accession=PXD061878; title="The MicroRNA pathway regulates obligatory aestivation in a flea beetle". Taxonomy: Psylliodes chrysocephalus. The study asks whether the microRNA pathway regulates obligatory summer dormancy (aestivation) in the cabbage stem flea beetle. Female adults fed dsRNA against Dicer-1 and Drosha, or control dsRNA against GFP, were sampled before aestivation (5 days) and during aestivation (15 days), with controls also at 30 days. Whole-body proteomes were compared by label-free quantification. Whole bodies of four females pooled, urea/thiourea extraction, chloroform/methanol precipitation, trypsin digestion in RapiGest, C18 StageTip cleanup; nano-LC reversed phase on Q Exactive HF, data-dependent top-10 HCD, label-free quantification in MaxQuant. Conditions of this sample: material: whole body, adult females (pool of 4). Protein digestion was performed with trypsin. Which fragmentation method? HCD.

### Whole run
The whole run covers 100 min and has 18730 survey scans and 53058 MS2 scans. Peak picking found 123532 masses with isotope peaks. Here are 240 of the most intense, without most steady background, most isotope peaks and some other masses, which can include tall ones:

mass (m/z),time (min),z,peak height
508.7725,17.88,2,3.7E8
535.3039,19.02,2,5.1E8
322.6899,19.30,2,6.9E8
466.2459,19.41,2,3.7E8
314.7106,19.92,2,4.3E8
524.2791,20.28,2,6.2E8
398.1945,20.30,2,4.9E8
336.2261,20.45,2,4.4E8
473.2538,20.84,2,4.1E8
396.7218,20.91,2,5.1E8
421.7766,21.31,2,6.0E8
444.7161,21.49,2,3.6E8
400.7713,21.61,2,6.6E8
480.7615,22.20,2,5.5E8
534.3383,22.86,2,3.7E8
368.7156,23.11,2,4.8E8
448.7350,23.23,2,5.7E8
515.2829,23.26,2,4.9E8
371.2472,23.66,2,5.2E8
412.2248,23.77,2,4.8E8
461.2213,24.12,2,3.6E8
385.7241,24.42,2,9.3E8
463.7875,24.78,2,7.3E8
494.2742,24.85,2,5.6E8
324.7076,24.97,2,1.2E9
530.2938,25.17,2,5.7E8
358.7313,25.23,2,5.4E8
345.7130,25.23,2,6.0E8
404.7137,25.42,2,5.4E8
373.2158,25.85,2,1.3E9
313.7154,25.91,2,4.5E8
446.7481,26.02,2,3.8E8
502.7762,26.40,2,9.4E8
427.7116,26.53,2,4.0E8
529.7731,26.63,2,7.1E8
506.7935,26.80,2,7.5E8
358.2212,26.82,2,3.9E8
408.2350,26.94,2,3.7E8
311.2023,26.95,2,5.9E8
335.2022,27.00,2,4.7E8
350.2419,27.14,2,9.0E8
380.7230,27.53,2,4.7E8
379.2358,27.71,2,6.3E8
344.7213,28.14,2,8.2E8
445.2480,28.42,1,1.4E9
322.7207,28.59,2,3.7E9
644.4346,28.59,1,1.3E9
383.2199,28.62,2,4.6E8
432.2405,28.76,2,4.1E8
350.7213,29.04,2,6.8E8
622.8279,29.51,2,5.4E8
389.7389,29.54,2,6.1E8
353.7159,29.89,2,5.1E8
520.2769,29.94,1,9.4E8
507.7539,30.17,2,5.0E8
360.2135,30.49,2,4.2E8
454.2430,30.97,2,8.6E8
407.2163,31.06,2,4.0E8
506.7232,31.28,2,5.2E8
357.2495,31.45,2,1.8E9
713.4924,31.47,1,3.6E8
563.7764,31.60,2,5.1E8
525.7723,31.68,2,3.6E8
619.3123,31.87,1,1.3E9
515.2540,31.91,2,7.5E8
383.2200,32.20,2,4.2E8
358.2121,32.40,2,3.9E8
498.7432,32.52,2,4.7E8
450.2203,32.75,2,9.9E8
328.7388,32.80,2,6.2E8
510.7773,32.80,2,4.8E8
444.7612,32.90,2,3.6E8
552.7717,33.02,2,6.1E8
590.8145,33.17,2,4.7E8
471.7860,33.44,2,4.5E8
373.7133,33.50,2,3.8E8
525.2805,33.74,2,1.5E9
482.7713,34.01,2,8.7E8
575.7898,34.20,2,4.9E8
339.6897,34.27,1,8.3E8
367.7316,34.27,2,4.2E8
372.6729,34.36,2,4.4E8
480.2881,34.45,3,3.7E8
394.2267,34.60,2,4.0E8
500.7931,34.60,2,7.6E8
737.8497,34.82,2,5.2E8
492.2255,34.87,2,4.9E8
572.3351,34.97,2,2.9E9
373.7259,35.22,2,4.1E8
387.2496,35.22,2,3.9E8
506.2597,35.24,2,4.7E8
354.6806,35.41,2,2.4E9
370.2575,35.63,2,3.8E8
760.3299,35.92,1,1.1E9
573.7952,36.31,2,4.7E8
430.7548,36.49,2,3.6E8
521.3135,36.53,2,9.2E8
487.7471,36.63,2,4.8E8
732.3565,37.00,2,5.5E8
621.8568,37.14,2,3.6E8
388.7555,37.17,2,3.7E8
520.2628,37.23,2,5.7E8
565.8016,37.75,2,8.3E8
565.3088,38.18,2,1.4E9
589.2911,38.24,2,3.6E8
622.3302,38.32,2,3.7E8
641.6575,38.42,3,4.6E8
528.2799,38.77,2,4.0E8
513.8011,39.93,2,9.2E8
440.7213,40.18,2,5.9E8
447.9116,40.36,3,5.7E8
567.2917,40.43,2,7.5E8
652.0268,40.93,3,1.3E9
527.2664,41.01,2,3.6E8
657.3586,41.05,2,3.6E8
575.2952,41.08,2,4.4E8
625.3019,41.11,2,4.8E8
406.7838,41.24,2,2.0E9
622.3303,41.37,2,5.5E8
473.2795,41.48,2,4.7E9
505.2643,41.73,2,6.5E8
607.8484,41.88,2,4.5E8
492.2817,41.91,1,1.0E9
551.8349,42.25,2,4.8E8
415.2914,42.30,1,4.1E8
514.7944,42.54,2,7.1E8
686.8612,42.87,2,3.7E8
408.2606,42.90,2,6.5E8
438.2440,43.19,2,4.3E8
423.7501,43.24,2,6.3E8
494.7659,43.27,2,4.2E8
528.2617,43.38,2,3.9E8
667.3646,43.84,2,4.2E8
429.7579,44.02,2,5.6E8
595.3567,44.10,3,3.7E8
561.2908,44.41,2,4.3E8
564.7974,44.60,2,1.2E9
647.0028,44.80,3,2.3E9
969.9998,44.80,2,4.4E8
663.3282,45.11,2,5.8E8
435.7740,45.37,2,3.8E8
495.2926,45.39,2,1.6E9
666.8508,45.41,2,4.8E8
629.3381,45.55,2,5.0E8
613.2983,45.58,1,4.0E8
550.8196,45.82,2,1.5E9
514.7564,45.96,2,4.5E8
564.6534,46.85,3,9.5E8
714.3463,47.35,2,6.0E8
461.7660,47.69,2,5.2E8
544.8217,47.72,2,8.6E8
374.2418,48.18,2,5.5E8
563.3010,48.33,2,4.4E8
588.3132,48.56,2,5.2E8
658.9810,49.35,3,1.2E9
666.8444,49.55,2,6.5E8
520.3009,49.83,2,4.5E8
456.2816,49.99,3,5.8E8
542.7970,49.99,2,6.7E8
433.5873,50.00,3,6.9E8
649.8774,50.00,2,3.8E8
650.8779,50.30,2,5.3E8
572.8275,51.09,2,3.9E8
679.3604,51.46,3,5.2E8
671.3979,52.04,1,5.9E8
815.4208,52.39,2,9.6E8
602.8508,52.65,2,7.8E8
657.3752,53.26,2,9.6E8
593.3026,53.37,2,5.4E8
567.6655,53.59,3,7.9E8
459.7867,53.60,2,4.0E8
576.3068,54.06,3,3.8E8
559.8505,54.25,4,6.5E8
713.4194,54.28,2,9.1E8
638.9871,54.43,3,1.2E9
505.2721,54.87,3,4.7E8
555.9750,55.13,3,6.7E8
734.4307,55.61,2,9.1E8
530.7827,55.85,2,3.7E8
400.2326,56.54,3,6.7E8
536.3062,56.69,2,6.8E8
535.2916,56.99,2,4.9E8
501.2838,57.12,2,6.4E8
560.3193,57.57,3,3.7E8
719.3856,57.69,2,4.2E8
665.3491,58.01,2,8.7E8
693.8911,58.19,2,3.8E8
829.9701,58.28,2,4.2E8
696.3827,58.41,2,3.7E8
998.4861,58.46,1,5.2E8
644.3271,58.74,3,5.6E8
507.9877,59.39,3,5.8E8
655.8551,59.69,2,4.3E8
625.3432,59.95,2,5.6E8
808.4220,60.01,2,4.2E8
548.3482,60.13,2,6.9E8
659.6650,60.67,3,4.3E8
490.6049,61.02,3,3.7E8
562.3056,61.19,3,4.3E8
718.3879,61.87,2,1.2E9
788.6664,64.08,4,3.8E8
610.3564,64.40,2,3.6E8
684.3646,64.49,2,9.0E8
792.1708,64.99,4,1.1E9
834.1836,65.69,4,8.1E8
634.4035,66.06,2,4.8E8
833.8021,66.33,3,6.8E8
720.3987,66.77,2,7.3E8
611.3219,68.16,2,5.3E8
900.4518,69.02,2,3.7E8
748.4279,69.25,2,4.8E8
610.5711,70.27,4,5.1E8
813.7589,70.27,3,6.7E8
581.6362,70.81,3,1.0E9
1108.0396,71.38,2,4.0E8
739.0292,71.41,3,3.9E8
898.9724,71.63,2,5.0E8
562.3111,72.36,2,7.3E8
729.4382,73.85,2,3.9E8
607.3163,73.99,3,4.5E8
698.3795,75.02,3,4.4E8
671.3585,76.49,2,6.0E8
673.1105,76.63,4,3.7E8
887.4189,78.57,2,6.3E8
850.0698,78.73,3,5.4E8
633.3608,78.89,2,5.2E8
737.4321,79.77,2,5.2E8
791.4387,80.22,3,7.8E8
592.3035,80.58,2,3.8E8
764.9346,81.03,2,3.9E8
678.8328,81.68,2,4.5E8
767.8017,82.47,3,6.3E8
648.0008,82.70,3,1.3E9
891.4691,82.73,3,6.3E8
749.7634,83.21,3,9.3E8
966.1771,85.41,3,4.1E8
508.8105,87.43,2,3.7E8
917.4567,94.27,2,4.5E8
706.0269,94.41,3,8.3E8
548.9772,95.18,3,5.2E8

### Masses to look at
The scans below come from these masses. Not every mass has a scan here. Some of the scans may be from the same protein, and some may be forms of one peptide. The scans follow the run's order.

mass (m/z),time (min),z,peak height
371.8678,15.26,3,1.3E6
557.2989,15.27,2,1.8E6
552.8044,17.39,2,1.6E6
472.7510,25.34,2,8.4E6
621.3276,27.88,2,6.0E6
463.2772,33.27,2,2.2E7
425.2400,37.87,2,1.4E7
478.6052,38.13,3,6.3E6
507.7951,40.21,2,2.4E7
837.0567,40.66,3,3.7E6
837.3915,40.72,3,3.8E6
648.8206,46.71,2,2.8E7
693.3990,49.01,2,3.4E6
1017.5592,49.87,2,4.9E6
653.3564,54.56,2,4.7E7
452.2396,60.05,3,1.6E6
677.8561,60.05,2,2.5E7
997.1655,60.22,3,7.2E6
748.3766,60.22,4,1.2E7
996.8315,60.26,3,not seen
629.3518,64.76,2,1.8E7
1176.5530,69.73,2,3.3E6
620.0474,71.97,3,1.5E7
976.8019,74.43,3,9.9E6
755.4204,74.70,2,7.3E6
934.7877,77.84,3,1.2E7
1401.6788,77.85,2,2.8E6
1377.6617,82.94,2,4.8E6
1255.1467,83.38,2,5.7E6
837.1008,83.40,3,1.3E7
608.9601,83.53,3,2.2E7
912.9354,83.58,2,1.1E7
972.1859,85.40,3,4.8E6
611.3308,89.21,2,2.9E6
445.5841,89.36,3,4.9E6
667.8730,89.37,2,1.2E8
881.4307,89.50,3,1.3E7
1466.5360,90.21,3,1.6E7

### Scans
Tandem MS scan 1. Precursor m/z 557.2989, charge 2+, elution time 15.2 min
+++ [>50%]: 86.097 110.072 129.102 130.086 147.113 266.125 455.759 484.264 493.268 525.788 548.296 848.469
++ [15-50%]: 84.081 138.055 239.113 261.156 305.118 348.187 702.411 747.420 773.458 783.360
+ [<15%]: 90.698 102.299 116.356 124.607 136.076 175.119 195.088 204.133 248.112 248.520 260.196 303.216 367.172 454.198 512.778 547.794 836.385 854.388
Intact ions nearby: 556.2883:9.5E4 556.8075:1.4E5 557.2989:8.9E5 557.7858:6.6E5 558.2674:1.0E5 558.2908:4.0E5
What each peak is:
548.296 precursor-H2O++
110.072 imm H
484.264 y9-H2O++
129.102 y1-H2O+
147.113 y1+
266.125 b3+
86.097 imm L/I
493.268 y9++
848.469 y8+
130.086 y1-NH3+
747.420 y7+
239.113 int(HT)
84.081 imm K-NH3
783.360 b8+
836.385 b9-H2O+
260.196 y2+
248.112 b3-H2O+
195.088 int(GH)
367.172 b4+
512.778 y10-H2O++
854.388 b9+
454.198 b5+
Best candidate: AGHTSTVEALK, 99%

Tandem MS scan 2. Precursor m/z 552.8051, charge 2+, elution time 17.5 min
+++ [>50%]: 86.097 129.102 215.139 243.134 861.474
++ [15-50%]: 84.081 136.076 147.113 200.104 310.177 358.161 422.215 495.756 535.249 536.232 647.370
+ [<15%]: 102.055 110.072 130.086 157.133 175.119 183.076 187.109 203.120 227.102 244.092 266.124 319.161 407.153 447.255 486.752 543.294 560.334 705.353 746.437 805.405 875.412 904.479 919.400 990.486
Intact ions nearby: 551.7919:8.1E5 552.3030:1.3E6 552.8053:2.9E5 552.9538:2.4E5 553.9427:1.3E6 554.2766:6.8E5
What each peak is:
215.139 a2+
86.097 imm L/I
129.102 y1-H2O+
861.474 y8+
243.134 b2+
647.370 y6+
358.161 b3+
147.113 y1+
84.081 imm K-NH3
495.756 y9++
319.161 y3+
746.437 y7+
130.086 y1-NH3+
543.294 precursor-H2O++
486.752 y9-H2O++
102.055 imm E
187.109 int(VS)
447.255 y4+
560.334 y5+
Best candidate: LEDVSLKGDK selected as M+1, 99%

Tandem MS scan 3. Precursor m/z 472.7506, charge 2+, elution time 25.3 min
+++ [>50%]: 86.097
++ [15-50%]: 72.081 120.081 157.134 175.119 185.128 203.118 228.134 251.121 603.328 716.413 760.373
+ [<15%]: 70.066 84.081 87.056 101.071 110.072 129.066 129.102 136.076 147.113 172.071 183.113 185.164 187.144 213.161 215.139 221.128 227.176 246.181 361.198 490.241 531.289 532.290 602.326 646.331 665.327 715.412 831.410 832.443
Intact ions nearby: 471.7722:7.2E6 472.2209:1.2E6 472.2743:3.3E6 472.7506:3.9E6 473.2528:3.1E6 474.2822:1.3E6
What each peak is:
86.097 imm L/I
157.134 a2+
72.081 imm V
185.128 b2+
760.373 y6+
175.119 y1+
490.241 y3+
646.331 y5+
831.410 y7+
361.198 y2+
87.056 imm N
172.071 int(NG)
Best candidate: LANGVEWR, 99%

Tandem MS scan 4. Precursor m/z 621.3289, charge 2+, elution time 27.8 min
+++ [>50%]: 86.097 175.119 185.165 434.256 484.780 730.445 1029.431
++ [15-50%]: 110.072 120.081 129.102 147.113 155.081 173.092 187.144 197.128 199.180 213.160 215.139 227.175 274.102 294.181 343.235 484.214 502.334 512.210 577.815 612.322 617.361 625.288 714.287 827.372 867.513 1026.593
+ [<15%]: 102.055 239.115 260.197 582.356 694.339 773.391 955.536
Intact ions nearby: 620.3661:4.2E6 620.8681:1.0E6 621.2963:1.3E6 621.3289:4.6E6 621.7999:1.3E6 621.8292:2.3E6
What each peak is:
730.445 y6+
86.097 imm L/I
434.256 y7++
175.119 y1+
484.780 y8++
617.361 y5+
612.322 precursor-H2O++
199.180 int(LL-CO)
215.139 int(TL)
502.334 y4+
110.072 imm H
512.210 b5+
197.128 int(TL-H2O)
227.175 int(LL)
484.214 a5+
274.102 b3+
577.815 y10++
625.288 b6+
187.144 int(TL-CO)
102.055 imm E
239.115 int(TH)
Best candidate: SGETHLDTLLR, 99%

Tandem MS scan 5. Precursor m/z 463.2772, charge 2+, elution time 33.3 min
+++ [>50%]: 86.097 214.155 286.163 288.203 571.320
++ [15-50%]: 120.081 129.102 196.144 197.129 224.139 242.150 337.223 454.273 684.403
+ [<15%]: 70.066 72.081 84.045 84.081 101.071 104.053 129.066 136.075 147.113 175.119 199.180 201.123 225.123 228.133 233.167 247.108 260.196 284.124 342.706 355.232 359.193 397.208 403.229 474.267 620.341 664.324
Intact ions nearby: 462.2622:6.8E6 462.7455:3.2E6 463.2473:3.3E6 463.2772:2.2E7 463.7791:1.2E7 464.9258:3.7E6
What each peak is:
288.203 y2+
571.320 y5+
86.097 imm L/I
286.163 y5++
214.155 a2+
684.403 y6+
224.139 b2-H2O+
454.273 precursor-H2O++
242.150 b2+
337.223 b3-H2O+
70.066 imm P
175.119 y1+
620.341 b6-H2O+
474.267 y4+
284.124 int(PAD)
355.232 b3+
403.229 y3+
101.071 a1+
342.706 y6++
84.045 imm Q-NH3
225.123 b2-NH3+
397.208 int(LPAD)
Best candidate: QILPADLR, 99%

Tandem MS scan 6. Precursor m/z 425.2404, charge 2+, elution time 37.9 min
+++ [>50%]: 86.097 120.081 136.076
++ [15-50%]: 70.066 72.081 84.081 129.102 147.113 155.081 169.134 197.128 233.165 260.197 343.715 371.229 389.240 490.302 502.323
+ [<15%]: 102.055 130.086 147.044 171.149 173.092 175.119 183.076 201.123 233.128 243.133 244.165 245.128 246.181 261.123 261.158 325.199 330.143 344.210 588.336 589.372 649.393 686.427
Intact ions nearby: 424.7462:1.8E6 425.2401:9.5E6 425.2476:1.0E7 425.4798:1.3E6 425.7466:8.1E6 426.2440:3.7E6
What each peak is:
86.097 imm L/I
120.081 imm F
147.113 y1+
233.165 int(FL-CO)
260.197 y2+
502.323 y4+
371.229 y3-H2O+
389.240 y3+
129.102 y1-H2O+
84.081 imm K-NH3
183.076 b2-H2O+
130.086 y1-NH3+
173.092 a2+
325.199 y5++
649.393 y5+
261.158 int(FL)
102.055 a1+
330.143 b3-H2O+
243.133 int(LE)
Best candidate: EAFLELK, 99%

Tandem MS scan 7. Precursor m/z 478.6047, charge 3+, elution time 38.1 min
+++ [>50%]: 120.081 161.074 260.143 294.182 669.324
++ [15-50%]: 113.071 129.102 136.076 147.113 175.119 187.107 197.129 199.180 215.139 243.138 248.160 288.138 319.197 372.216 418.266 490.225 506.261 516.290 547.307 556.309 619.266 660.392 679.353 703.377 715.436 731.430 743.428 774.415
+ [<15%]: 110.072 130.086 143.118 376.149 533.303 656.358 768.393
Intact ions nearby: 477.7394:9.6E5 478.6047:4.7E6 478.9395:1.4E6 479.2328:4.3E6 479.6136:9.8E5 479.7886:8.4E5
What each peak is:
120.081 imm F
547.307 y5+
129.102 y1-H2O+
147.113 y1+
556.309 b5+
418.266 y4+
660.392 y6+
248.160 y2+
319.197 y3+
774.415 b7+
731.430 y7+
516.290 y10-NH3++
703.377 b6+
130.086 y1-NH3+
Best candidate: KEQGLFALEVATK, 99%

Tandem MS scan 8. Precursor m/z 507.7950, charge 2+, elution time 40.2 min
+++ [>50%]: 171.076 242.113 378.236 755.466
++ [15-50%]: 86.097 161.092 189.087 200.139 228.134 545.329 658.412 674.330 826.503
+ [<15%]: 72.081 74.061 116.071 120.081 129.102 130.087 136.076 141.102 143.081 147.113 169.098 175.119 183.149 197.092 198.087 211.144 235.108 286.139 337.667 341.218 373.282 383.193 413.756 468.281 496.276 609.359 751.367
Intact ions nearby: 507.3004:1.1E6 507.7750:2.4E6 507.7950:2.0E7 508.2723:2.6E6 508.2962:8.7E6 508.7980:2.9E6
What each peak is:
378.236 y7++
171.076 b2-H2O+
755.466 y7+
242.113 b3-H2O+
189.087 b2+
161.092 a2+
86.097 imm L/I
826.503 y8+
545.329 y5+
658.412 y6+
147.113 y1+
496.276 int(PLGDL)
183.149 int(PL-CO)
383.193 int(PLGD)
74.061 a1+
413.756 y8++
609.359 int(PLGDLI)
129.102 y1-H2O+
373.282 y3+
169.098 int(AP)
211.144 int(PL)
130.087 y1-NH3+
141.102 int(AP-CO)
286.139 int(LGD)
Best candidate: TSAPLGDLIK, 99%

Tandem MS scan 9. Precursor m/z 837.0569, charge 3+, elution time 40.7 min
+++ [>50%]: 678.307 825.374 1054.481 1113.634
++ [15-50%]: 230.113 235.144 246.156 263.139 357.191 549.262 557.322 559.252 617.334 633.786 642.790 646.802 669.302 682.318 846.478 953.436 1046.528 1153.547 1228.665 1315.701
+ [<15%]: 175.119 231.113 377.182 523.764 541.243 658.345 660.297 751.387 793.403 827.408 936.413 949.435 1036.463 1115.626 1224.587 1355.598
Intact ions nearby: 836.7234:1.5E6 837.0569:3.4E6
What each peak is:
825.374 y7+
1054.481 y9+
678.307 y6+
246.156 y2+
549.262 y5+
953.436 y8+
633.786 b11-H2O++
235.144 a2+
1153.547 y10+
669.302 b12-H2O++
642.790 b11++
263.139 b2+
230.113 int(TQ)
377.182 b3+
1224.587 y11+
1036.463 b9+
660.297 y6-H2O+
175.119 y1+
936.413 y8-NH3+
949.435 b8+
Best candidate: YVNEKGEESFTAVTQFESTDAR selected as M+1, 99%

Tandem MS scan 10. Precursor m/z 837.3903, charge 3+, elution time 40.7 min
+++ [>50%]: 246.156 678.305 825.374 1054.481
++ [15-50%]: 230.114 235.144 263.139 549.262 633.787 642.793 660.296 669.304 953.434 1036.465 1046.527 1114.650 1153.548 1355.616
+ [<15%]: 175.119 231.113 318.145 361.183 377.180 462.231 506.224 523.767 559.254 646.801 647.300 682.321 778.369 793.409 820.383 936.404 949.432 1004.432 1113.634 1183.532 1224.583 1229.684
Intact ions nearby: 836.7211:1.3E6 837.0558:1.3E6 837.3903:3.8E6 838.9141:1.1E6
What each peak is:
825.374 y7+
1054.481 y9+
678.305 y6+
246.156 y2+
953.434 y8+
633.787 b11-H2O++
549.262 y5+
235.144 a2+
1153.548 y10+
230.114 int(TQ)
669.304 b12-H2O++
263.139 b2+
1355.616 b12+
1036.465 b9+
642.793 b11++
660.296 y6-H2O+
1224.583 y11+
377.180 b3+
936.404 y8-NH3+
506.224 b4+
949.432 b8+
175.119 y1+
1183.532 b10+
462.231 y4+
361.183 y3+
820.383 b7+
778.369 b14++
Best candidate: YVNEKGEESFTAVTQFESTDAR selected as M+2, 99%

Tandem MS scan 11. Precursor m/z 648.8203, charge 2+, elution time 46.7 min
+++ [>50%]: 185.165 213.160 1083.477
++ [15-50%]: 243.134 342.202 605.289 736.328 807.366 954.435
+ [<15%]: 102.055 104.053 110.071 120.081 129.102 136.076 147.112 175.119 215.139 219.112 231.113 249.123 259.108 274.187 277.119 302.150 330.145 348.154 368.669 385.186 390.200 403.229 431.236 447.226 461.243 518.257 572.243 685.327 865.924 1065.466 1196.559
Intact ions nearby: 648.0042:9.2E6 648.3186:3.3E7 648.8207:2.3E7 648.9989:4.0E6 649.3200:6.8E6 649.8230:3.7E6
What each peak is:
185.165 a2+
213.160 b2+
1083.477 y9+
954.435 y8+
807.366 y7+
736.328 y6+
605.289 y5+
342.202 b3+
243.134 int(LE)
274.187 y2+
403.229 y3+
249.123 int(EF-CO)
175.119 y1+
518.257 y4+
215.139 int(LE-CO)
120.081 imm F
330.145 int(EFA-H2O)
1065.466 y9-H2O+
277.119 int(EF)
390.200 int(LEF)
1196.559 y10+
348.154 int(EFA)
219.112 int(FA)
461.243 int(LEFA)
368.669 y6++
104.053 imm M
259.108 int(EF-H2O)
102.055 imm E
Best candidate: VLEFAMSDEVR selected as M+1, 99%

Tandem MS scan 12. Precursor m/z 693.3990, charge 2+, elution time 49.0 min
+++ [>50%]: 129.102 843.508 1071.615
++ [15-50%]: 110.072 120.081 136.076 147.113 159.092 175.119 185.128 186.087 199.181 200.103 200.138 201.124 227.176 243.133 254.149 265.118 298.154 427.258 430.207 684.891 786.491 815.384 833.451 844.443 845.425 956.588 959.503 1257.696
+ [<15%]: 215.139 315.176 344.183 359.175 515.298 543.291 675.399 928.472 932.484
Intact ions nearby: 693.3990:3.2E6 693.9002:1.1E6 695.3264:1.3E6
What each peak is:
1071.615 y11+
843.508 y9+
1257.696 y12+
956.588 y10+
159.092 imm W
298.154 b2-NH3+
175.119 y1+
786.491 y8+
430.207 b3+
684.891 precursor-NH3++
315.176 b2+
215.139 int(IT)
543.291 b4+
515.298 a4+
Best candidate: KWDLGGGITLVAR, 99%

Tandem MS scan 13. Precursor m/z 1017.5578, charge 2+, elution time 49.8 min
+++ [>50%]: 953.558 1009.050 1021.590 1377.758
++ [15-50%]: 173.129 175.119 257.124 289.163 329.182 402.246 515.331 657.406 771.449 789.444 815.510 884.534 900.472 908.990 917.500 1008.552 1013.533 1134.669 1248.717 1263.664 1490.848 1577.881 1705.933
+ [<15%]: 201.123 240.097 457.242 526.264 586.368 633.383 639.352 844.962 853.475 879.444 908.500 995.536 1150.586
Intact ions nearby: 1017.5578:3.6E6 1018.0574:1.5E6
What each peak is:
1021.590 y9+
1009.050 precursor-NH3++
1377.758 y12+
771.449 y7+
884.534 y8+
908.990 y16-NH3++
1248.717 y11+
1577.881 y14+
917.500 y16++
329.182 b3+
257.124 int(QQ)
402.246 y3+
515.331 y4+
1008.552 precursor-H2O++
1134.669 y10+
175.119 y1+
173.129 a2+
1013.533 b9+
1490.848 y13+
657.406 y6+
289.163 y2+
789.444 y14++
1263.664 b11+
1705.933 y15+
1150.586 b10+
586.368 y5+
201.123 b2+
844.962 y15-NH3++
457.242 b4+
853.475 y15++
908.500 y16-H2O++
526.264 b5-H2O+
639.352 b6-H2O+
Best candidate: TVQQSIENIHLNAALLNR, 99%

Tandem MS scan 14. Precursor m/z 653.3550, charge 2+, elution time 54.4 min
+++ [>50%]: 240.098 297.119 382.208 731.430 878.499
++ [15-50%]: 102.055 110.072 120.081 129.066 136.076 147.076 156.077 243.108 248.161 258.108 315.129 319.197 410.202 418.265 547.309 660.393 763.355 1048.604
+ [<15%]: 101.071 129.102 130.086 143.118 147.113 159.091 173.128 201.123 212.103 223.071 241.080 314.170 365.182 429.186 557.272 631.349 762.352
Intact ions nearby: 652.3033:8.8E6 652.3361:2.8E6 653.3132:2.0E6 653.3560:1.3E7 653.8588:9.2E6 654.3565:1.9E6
Compared with scan 7, this peptide measures about 128.10 Da lighter. Recurring here: scan 7's y1+, y2+, y3+, y4+, y5+, y6+ and y7+.
What each peak is:
297.119 b3-H2O+
878.499 y8+
731.430 y7+
240.098 b2-H2O+
1048.604 y10+
660.393 y6+
319.197 y3+
410.202 b4-H2O+
418.265 y4+
120.081 imm F
258.108 b2+
547.309 y5+
315.129 b3+
248.161 y2+
102.055 a1+
147.113 y1+
101.071 imm Q
241.080 b2-NH3+
557.272 b5-H2O+
129.102 y1-H2O+
314.170 int(ALE)
130.086 y1-NH3+
Best candidate: EQGLFALEVATK, 99%

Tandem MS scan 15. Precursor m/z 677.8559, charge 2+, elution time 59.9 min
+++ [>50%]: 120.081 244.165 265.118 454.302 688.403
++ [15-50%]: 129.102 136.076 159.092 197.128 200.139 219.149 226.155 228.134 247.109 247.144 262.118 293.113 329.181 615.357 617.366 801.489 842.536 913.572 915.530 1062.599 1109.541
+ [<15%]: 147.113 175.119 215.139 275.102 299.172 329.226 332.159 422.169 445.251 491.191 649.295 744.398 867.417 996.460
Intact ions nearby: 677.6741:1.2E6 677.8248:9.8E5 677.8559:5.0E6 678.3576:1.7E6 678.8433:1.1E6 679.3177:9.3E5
What each peak is:
244.165 y2+
120.081 imm F
265.118 a2+
454.302 y4+
688.403 y6+
262.118 int(FN)
136.076 imm Y
617.366 y5+
293.113 b2+
915.530 y8+
1062.599 y9+
801.489 y7+
200.139 int(NI-CO)
129.102 y1-H2O+
228.134 int(NI)
226.155 y2-H2O+
147.113 y1+
332.159 int(AYP)
649.295 b5-H2O+
422.169 b3-H2O+
299.172 int(NIA)
275.102 b2-H2O+
Best candidate: EYFNIAYPLPK, 99%

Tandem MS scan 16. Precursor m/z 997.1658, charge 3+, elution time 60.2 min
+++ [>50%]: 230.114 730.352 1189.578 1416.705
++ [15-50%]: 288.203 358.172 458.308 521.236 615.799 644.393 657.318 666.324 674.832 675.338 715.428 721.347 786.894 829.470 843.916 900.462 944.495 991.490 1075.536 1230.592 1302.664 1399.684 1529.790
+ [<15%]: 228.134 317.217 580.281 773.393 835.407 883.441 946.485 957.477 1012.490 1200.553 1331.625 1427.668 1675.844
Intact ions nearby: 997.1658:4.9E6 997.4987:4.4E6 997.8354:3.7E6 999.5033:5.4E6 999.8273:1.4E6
What each peak is:
1189.578 y10+
1416.705 y12+
230.114 b2+
730.352 b12++
944.495 y8+
1075.536 y9+
843.916 b14++
1302.664 y11+
829.470 y7+
358.172 b3+
458.308 y4+
721.347 b12-H2O++
657.318 b11-H2O++
786.894 b13++
1529.790 y13+
644.393 y5+
521.236 b4+
1230.592 b10+
666.324 b11++
900.462 b15++
615.799 b10++
1399.684 y12-NH3+
288.203 y2+
715.428 y6+
228.134 int(IN)
580.281 b9++
883.441 b7+
835.407 b14-NH3++
1012.490 b8+
957.477 b16++
Best candidate: TQQYKPHEFATQINLNMDNAWGILR selected as M+1, 99%

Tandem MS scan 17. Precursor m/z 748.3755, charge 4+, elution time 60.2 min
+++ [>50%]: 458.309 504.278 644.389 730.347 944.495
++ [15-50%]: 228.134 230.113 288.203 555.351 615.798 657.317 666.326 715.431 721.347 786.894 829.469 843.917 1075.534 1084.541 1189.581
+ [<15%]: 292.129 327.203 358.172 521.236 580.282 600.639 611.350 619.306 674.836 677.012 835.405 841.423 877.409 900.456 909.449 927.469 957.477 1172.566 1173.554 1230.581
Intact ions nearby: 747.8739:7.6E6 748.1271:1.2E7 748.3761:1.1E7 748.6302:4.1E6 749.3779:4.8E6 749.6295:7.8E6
What each peak is:
730.347 b12++
644.389 y5+
458.309 y4+
944.495 y8+
843.917 b14++
829.469 y7+
230.113 b2+
1075.534 y9+
1189.581 y10+
786.894 b13++
721.347 b12-H2O++
715.431 y6+
666.326 b11++
228.134 int(IN)
657.317 b11-H2O++
288.203 y2+
615.798 b10++
358.172 b3+
957.477 b16++
900.456 b15++
521.236 b4+
292.129 int(QY)
580.282 b9++
1230.581 b10+
835.405 b14-NH3++
927.469 y8-NH3+
600.639 b15+++
Best candidate: TQQYKPHEFATQINLNMDNAWGILR selected as M+2, 99%

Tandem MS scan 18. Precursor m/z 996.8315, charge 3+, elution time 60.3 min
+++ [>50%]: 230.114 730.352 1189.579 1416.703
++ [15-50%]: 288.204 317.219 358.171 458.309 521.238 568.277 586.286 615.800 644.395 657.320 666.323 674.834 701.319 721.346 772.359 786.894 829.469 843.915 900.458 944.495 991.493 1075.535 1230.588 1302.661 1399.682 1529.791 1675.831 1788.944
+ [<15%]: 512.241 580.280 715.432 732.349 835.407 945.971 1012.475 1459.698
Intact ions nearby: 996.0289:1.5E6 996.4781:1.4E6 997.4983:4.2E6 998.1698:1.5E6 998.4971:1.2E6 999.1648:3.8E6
What each peak is:
1189.579 y10+
1416.703 y12+
230.114 b2+
730.352 b12++
944.495 y8+
843.915 b14++
1075.535 y9+
829.469 y7+
1302.661 y11+
358.171 b3+
721.346 b12-H2O++
458.309 y4+
786.894 b13++
1529.791 y13+
657.320 b11-H2O++
900.458 b15++
615.800 b10++
666.323 b11++
521.238 b4+
1230.588 b10+
288.204 y2+
1399.682 y12-NH3+
586.286 y10-H2O++
1459.698 b12+
715.432 y6+
835.407 b14-NH3++
580.280 b9++
Best candidate: TQQYKPHEFATQINLNMDNAWGILR, 99%

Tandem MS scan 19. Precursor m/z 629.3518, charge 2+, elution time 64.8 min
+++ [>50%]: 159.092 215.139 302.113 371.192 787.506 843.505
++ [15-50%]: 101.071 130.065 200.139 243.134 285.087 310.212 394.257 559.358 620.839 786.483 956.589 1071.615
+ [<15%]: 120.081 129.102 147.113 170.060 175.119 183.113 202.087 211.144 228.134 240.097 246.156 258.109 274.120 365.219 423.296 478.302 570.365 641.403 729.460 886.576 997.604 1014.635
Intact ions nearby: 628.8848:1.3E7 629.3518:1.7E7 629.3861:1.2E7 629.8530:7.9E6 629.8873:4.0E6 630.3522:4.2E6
Compared with scan 12, this peptide measures about 128.09 Da lighter. Shared peaks include scan 12's y1+, y8+, y9+, y10+ and y11+. Shifted by that mass: scan 12's b3+ to 302.113 (b2+ here).
What each peak is:
843.505 y9+
159.092 imm W
302.113 b2+
956.589 y10+
786.483 y8+
1071.615 y11+
620.839 precursor-NH3++
559.358 y5+
228.134 int(LGG)
729.460 y7+
175.119 y1+
246.156 y2+
274.120 a2+
Best candidate: WDLGGGITLVAR, 99%
Likely co-fragmented peptide: IEQVPLVLFAK, 2+, precursor 628.88. Ions: y1+ 147.113, b2+ 243.134, y3+ 365.219, b3+ 371.192, y4+ 478.302, y7+ 787.506, y8+ 886.576, y9+ 1014.635

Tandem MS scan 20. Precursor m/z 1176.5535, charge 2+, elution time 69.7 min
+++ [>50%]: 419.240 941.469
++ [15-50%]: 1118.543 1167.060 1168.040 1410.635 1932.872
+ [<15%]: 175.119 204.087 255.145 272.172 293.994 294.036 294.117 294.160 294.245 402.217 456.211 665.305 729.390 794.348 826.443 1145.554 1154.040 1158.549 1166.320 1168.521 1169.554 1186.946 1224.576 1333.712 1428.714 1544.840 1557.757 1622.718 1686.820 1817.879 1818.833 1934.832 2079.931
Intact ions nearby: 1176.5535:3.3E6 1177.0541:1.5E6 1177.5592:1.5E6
What each peak is:
419.240 y3+
941.469 b9+
1118.543 y19++
1932.872 b17+
1410.635 y11+
1167.060 precursor-H2O++
1622.718 y13+
272.172 y2+
255.145 y2-NH3+
729.390 b7+
665.305 y5+
794.348 y6+
175.119 y1+
2079.931 b18+
1686.820 b15+
1557.757 b14+
826.443 b8+
1428.714 b13+
402.217 y3-NH3+
456.211 b5-H2O+
Best candidate: DASVTVRPDWSTIEEMDFPR selected as M+1, 99%

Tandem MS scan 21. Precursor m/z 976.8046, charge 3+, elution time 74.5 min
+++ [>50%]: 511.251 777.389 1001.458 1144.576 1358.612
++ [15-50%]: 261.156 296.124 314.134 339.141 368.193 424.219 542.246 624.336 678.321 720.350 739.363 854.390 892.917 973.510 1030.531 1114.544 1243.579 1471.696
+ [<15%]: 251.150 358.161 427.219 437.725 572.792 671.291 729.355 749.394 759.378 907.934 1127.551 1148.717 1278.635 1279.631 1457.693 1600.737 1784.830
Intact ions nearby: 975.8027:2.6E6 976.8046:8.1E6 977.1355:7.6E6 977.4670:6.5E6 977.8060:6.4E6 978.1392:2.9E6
What each peak is:
777.389 b7+
1001.458 y8+
1144.576 b11+
1358.612 y11+
511.251 y4+
1114.544 y9+
973.510 b9+
854.390 y7+
1471.696 y12+
261.156 y2+
1243.579 y10+
678.321 b6+
892.917 y15++
368.193 int(PVGN)
296.124 int(PSE-H2O)
1030.531 b10+
739.363 y6+
542.246 int(PSEID)
314.134 int(PSE)
339.141 b3+
424.219 y3+
720.350 b14-H2O++
624.336 y5+
671.291 y11-NH3++
437.725 b8++
1784.830 y15+
729.355 b14++
907.934 b17++
572.792 b11++
1600.737 y13+
1127.551 b11-NH3+
358.161 int(EID)
427.219 int(PSEI)
1457.693 b14+
749.394 a7+
759.378 b7-H2O+
Best candidate: NSHPIEVPVGNPSEIDEIFDDISYNK, 99%

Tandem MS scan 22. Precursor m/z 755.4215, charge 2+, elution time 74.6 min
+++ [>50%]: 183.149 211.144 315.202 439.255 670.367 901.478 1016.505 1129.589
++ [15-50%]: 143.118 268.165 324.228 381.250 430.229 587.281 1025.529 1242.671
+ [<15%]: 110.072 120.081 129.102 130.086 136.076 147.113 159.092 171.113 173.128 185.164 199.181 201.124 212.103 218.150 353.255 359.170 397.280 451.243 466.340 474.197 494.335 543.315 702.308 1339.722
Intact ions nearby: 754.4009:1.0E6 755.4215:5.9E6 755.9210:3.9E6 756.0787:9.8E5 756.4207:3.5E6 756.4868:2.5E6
What each peak is:
901.478 y8+
211.144 int(LP)
183.149 int(LP-CO)
315.202 y3+
439.255 int(PLID)
1016.505 y9+
1129.589 y10+
670.367 y12++
268.165 b3+
587.281 int(PNFID)
381.250 b4+
143.118 a2+
324.228 int(LPL)
430.229 y4+
1242.671 y11+
147.113 y1+
129.102 y1-H2O+
120.081 imm F
171.113 b2+
353.255 a4+
1339.722 y12+
466.340 a5+
474.197 int(DPNF)
451.243 y8++
543.315 y5+
494.335 b5+
130.086 y1-NH3+
201.124 y2-NH3+
218.150 y2+
359.170 int(PNF)
212.103 int(PN)
Best candidate: GLPLIDPNFIDPAK, 99%

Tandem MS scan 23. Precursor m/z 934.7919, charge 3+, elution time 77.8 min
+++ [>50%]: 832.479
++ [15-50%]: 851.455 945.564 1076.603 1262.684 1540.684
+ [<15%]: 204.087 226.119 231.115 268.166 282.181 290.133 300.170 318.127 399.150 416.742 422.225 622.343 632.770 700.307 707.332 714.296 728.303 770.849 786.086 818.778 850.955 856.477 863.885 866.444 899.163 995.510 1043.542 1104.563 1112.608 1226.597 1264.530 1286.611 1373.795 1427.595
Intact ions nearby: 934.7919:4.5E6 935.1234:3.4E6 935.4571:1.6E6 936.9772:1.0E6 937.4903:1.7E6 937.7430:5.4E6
What each peak is:
832.479 y8+
945.564 y9+
1076.603 y10+
1540.684 b14+
1262.684 y11+
1264.530 b12+
622.343 y6+
422.225 y4+
632.770 b12++
863.885 b15++
1427.595 b13+
318.127 int(WM)
416.742 y8++
714.296 b13++
707.332 b7+
770.849 b14++
290.133 int(WM-CO)
300.170 int(LW)
231.115 b2-H2O+
Best candidate: FTADGSKPTDEDYLWMIPISISTSK, 90%

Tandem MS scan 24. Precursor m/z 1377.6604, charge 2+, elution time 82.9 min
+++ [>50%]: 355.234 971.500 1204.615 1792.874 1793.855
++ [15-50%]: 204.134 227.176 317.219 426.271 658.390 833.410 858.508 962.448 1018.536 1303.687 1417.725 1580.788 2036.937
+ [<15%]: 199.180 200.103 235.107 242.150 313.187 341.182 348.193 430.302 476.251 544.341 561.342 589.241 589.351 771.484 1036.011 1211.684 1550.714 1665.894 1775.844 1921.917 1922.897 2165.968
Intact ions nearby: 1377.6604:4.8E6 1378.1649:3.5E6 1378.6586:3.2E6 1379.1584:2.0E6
What each peak is:
1792.874 y15+
1204.615 y10+
355.234 b3+
1018.536 y9+
317.219 y3+
658.390 y6+
426.271 b4+
858.508 y8+
204.134 y2+
1417.725 y12+
962.448 b8+
2036.937 y17+
1303.687 y11+
227.176 b2+
1580.788 y13+
833.410 b7+
1921.917 y16+
199.180 a2+
313.187 int(LQA)
544.341 y5+
2165.968 y18+
200.103 int(QA)
476.251 int(LQAY)
1775.844 y15-NH3+
430.302 y4+
242.150 int(LQ)
1550.714 b13+
235.107 int(AY)
Best candidate: LLQAYEDEPDYNVWC[Carbamidomethyl]SINNILGK, 99%

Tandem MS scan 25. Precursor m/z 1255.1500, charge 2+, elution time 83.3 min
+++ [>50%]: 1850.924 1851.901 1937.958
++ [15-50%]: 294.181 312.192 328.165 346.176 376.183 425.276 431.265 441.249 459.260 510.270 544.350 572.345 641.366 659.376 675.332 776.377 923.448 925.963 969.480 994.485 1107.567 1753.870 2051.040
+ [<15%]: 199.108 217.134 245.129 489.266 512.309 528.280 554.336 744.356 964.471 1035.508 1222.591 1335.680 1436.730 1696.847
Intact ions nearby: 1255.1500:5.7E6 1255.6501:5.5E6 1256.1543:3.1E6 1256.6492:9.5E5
What each peak is:
1850.924 y17+
1937.958 y18+
925.963 y17++
459.260 b4+
346.176 b3+
572.345 b5+
544.350 a5+
441.249 b4-H2O+
659.376 b6+
994.485 y9+
641.366 b6-H2O+
431.265 a4+
425.276 int(PTII)
312.192 int(PTI)
1753.870 y16+
969.480 y18++
328.165 b3-H2O+
1107.567 y10+
923.448 y8+
776.377 y7+
2051.040 y19+
376.183 y3+
294.181 int(PTI-H2O)
675.332 y6+
1696.847 y15+
1222.591 y11+
489.266 y4+
245.129 b2+
554.336 b5-H2O+
199.108 int(PT)
1335.680 y12+
217.134 a2+
1436.730 y13+
512.309 int(PTIIS)
Best candidate: FPTIISPGPYTLDIAFTGEINDK, 99%

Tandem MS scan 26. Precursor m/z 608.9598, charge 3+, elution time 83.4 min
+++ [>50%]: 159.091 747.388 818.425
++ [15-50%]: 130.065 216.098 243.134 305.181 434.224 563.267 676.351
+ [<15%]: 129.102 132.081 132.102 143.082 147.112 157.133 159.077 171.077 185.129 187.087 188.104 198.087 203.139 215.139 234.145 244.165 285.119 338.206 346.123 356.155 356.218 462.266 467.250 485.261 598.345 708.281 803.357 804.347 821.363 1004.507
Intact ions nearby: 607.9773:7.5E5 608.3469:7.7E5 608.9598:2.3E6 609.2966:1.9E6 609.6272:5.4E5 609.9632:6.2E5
What each peak is:
159.091 imm W
818.425 y8+
747.388 y7+
676.351 y6+
243.134 int(LE)
563.267 y5+
216.098 b2+
305.181 y3+
434.224 y4+
215.139 int(LE-CO)
234.145 y2+
803.357 b7-H2O+
804.347 b7-NH3+
188.104 a2+
159.077 int(AS)
708.281 b6+
157.133 int(AL-CO)
1004.507 y9+
821.363 b7+
147.112 y1+
346.123 int(TED)
129.102 y1-H2O+
143.082 int(AA)
198.087 b2-H2O+
185.129 int(AL)
Best candidate: NTFTEDLWAALEEASK, 99%

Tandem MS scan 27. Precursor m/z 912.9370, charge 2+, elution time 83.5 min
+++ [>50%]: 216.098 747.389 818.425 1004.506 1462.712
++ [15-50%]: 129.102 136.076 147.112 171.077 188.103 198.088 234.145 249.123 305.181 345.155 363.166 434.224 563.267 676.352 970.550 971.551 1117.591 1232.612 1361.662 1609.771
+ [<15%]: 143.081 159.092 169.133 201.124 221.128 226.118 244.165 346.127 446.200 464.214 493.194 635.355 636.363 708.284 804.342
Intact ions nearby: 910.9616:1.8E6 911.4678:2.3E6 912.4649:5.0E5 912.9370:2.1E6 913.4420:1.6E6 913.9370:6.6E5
The same neutral mass as scan 26, at another charge and at about the same time. Recurring here: that scan's y2+, y3+, y4+, y5+, y6+, y7+, y8+ and y9+.
What each peak is:
1004.506 y9+
818.425 y8+
216.098 b2+
1462.712 y13+
747.389 y7+
1232.612 y11+
188.103 a2+
563.267 y5+
676.352 y6+
345.155 b3-H2O+
1361.662 y12+
1117.591 y10+
363.166 b3+
198.088 b2-H2O+
434.224 y4+
1609.771 y14+
129.102 y1-H2O+
249.123 int(TF)
234.145 y2+
305.181 y3+
147.112 y1+
464.214 b4+
493.194 int(FTED)
708.284 b6+
159.092 imm W
446.200 b4-H2O+
221.128 int(TF-CO)
804.342 b7-NH3+
143.081 int(AA)
346.127 int(TED)
Best candidate: NTFTEDLWAALEEASK, 99%

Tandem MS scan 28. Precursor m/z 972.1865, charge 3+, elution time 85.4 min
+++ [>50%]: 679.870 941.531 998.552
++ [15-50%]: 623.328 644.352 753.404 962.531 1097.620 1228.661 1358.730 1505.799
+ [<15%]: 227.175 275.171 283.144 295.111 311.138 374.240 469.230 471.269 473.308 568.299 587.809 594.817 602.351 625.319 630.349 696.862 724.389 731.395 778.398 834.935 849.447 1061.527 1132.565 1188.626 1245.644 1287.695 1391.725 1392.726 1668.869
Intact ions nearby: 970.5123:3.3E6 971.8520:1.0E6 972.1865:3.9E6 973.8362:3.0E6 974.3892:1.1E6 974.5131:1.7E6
What each peak is: none made
Best candidate: no confident match

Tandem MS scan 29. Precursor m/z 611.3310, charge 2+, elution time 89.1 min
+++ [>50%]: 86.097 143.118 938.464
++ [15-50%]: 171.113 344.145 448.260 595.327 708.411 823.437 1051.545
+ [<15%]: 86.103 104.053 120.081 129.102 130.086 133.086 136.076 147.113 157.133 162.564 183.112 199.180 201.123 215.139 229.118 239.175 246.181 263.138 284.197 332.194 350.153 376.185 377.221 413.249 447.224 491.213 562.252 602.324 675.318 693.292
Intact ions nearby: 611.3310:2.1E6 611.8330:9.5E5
What each peak is:
86.097 imm L/I
143.118 a2+
938.464 y8+
171.113 b2+
1051.545 y9+
595.327 y5+
823.437 y7+
448.260 y4+
708.411 y6+
344.145 int(LDD)
147.113 y1+
229.118 int(LD)
120.081 imm F
377.221 y3+
246.181 y2+
201.123 int(LD-CO)
284.197 b3+
129.102 y1-H2O+
491.213 int(DDLF)
447.224 int(DLFA)
130.086 y1-NH3+
332.194 int(LFA)
104.053 imm M
350.153 int(FAM)
376.185 int(DLF)
602.324 precursor-H2O++
Best candidate: GLLDDLFAMVK, 99%

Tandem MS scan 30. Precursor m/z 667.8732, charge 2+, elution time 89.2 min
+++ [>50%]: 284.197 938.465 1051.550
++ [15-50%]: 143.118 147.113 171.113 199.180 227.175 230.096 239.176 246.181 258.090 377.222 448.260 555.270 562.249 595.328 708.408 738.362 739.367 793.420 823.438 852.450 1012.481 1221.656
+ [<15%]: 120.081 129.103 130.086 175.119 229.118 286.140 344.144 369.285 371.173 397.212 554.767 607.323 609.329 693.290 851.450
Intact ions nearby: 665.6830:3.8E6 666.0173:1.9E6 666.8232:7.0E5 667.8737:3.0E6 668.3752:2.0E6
Against scan 29, this peptide measures about 113.08 Da heavier. Recurring here: scan 29's y2+, y3+, y4+, y5+, y6+, y7+, y8+ and y9+. Moved by the same mass: that scan's b2+ to 284.197 (b3+ here).
What each peak is:
938.465 y8+
284.197 b3+
1051.550 y9+
171.113 b2+
199.180 int(LL-CO)
823.438 y7+
448.260 y4+
595.328 y5+
1221.656 y11+
377.222 y3+
147.113 y1+
143.118 a2+
246.181 y2+
708.408 y6+
227.175 int(LL)
129.103 y1-H2O+
609.329 b6-H2O+
229.118 int(LD)
344.144 int(LDD)
120.081 imm F
130.086 y1-NH3+
Best candidate: LGLLDDLFAMVK, 99%

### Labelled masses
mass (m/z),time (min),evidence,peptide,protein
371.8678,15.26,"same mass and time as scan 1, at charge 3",AGHTSTVEALK,Aminopeptidase (A0A9P0CUU5)
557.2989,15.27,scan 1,AGHTSTVEALK,Aminopeptidase (A0A9P0CUU5)
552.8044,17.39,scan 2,LEDVSLKGDK selected as M+1,Aminopeptidase (A0A9P0CUU5)
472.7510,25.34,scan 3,LANGVEWR,Eukaryotic translation initiation factor 3 subunit D (A0A9P0CMT1)
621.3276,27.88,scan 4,SGETHLDTLLR,Aminopeptidase (A0A9P0CUU5)
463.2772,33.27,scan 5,QILPADLR,Aminopeptidase (A0A9P0CUU5)
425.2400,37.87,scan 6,EAFLELK,"NADH dehydrogenase [ubiquinone] 1 beta subcomplex subunit 11, mitochondrial (A0A9P0GGA3)"
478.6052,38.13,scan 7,KEQGLFALEVATK,Aminopeptidase (A0A9P0CUU5)
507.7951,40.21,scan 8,TSAPLGDLIK,Aminopeptidase (A0A9P0CUU5)
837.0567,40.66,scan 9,YVNEKGEESFTAVTQFESTDAR selected as M+1,Aminopeptidase (A0A9P0CUU5)
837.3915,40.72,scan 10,YVNEKGEESFTAVTQFESTDAR selected as M+2,Aminopeptidase (A0A9P0CUU5)
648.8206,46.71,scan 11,VLEFAMSDEVR selected as M+1,Aminopeptidase (A0A9P0CUU5)
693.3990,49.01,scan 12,KWDLGGGITLVAR,Eukaryotic translation initiation factor 3 subunit D (A0A9P0CMT1)
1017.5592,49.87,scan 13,TVQQSIENIHLNAALLNR,Aminopeptidase (A0A9P0CUU5)
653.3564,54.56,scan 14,EQGLFALEVATK,Aminopeptidase (A0A9P0CUU5)
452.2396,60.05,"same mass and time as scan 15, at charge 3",EYFNIAYPLPK,Aminopeptidase (A0A9P0CUU5)
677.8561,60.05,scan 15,EYFNIAYPLPK,Aminopeptidase (A0A9P0CUU5)
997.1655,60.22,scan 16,TQQYKPHEFATQINLNMDNAWGILR selected as M+1,Eukaryotic translation initiation factor 3 subunit D (A0A9P0CMT1)
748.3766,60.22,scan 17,TQQYKPHEFATQINLNMDNAWGILR selected as M+2,Eukaryotic translation initiation factor 3 subunit D (A0A9P0CMT1)
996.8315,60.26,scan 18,TQQYKPHEFATQINLNMDNAWGILR,Eukaryotic translation initiation factor 3 subunit D (A0A9P0CMT1)
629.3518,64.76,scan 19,WDLGGGITLVAR,Eukaryotic translation initiation factor 3 subunit D (A0A9P0CMT1)
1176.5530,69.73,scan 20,DASVTVRPDWSTIEEMDFPR selected as M+1,Eukaryotic translation initiation factor 3 subunit D (A0A9P0CMT1)
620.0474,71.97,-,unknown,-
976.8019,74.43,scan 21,NSHPIEVPVGNPSEIDEIFDDISYNK,Aminopeptidase (A0A9P0CUU5)
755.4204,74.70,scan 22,GLPLIDPNFIDPAK,"NADH dehydrogenase [ubiquinone] 1 beta subcomplex subunit 11, mitochondrial (A0A9P0GGA3)"
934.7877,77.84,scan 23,FTADGSKPTDEDYLWMIPISISTSK,Aminopeptidase (A0A9P0CUU5)
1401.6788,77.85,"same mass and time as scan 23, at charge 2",FTADGSKPTDEDYLWMIPISISTSK,Aminopeptidase (A0A9P0CUU5)
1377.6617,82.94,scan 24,LLQAYEDEPDYNVWC[Carbamidomethyl]SINNILGK,Aminopeptidase (A0A9P0CUU5)
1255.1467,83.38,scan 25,FPTIISPGPYTLDIAFTGEINDK,Aminopeptidase (A0A9P0CUU5)
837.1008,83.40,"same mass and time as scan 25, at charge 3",FPTIISPGPYTLDIAFTGEINDK,Aminopeptidase (A0A9P0CUU5)
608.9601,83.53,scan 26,NTFTEDLWAALEEASK,Aminopeptidase (A0A9P0CUU5)
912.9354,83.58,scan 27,NTFTEDLWAALEEASK,Aminopeptidase (A0A9P0CUU5)
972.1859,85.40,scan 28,unknown,-
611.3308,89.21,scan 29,GLLDDLFAMVK,Aminopeptidase (A0A9P0CUU5)
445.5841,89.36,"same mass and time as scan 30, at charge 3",LGLLDDLFAMVK,Aminopeptidase (A0A9P0CUU5)
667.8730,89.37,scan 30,LGLLDDLFAMVK,Aminopeptidase (A0A9P0CUU5)
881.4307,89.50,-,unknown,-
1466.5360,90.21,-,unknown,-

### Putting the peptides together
- Scans 1, 2, 4, 5, 7, 8, 9, 10, 11, 13, 14, 15, 21, 23, 24, 25, 26, 27, 29 and 30: 18 peptides of Aminopeptidase (PSYICH_LOCUS6241, A0A9P0CUU5). These scans cover residues 160-169, 189-211, 220-241, 276-285, 328-340, 347-357, 468-493, 525-540, 579-603, 669-714, 749-759, 790-797, 848-858 and 934-951 of its 963 residues.
- Scans 3, 12, 16, 17, 18, 19 and 20: 5 peptides of Eukaryotic translation initiation factor 3 subunit D (PSYICH_LOCUS6663, A0A9P0CMT1). These scans cover residues 161-180, 365-377, 406-413 and 471-495 of its 560 residues.
- Scans 6 and 22: 2 peptides of NADH dehydrogenase [ubiquinone] 1 beta subcomplex subunit 11, mitochondrial (PSYICH_LOCUS9092, A0A9P0GGA3). These scans cover residues 100-106 and 112-125 of its 141 residues.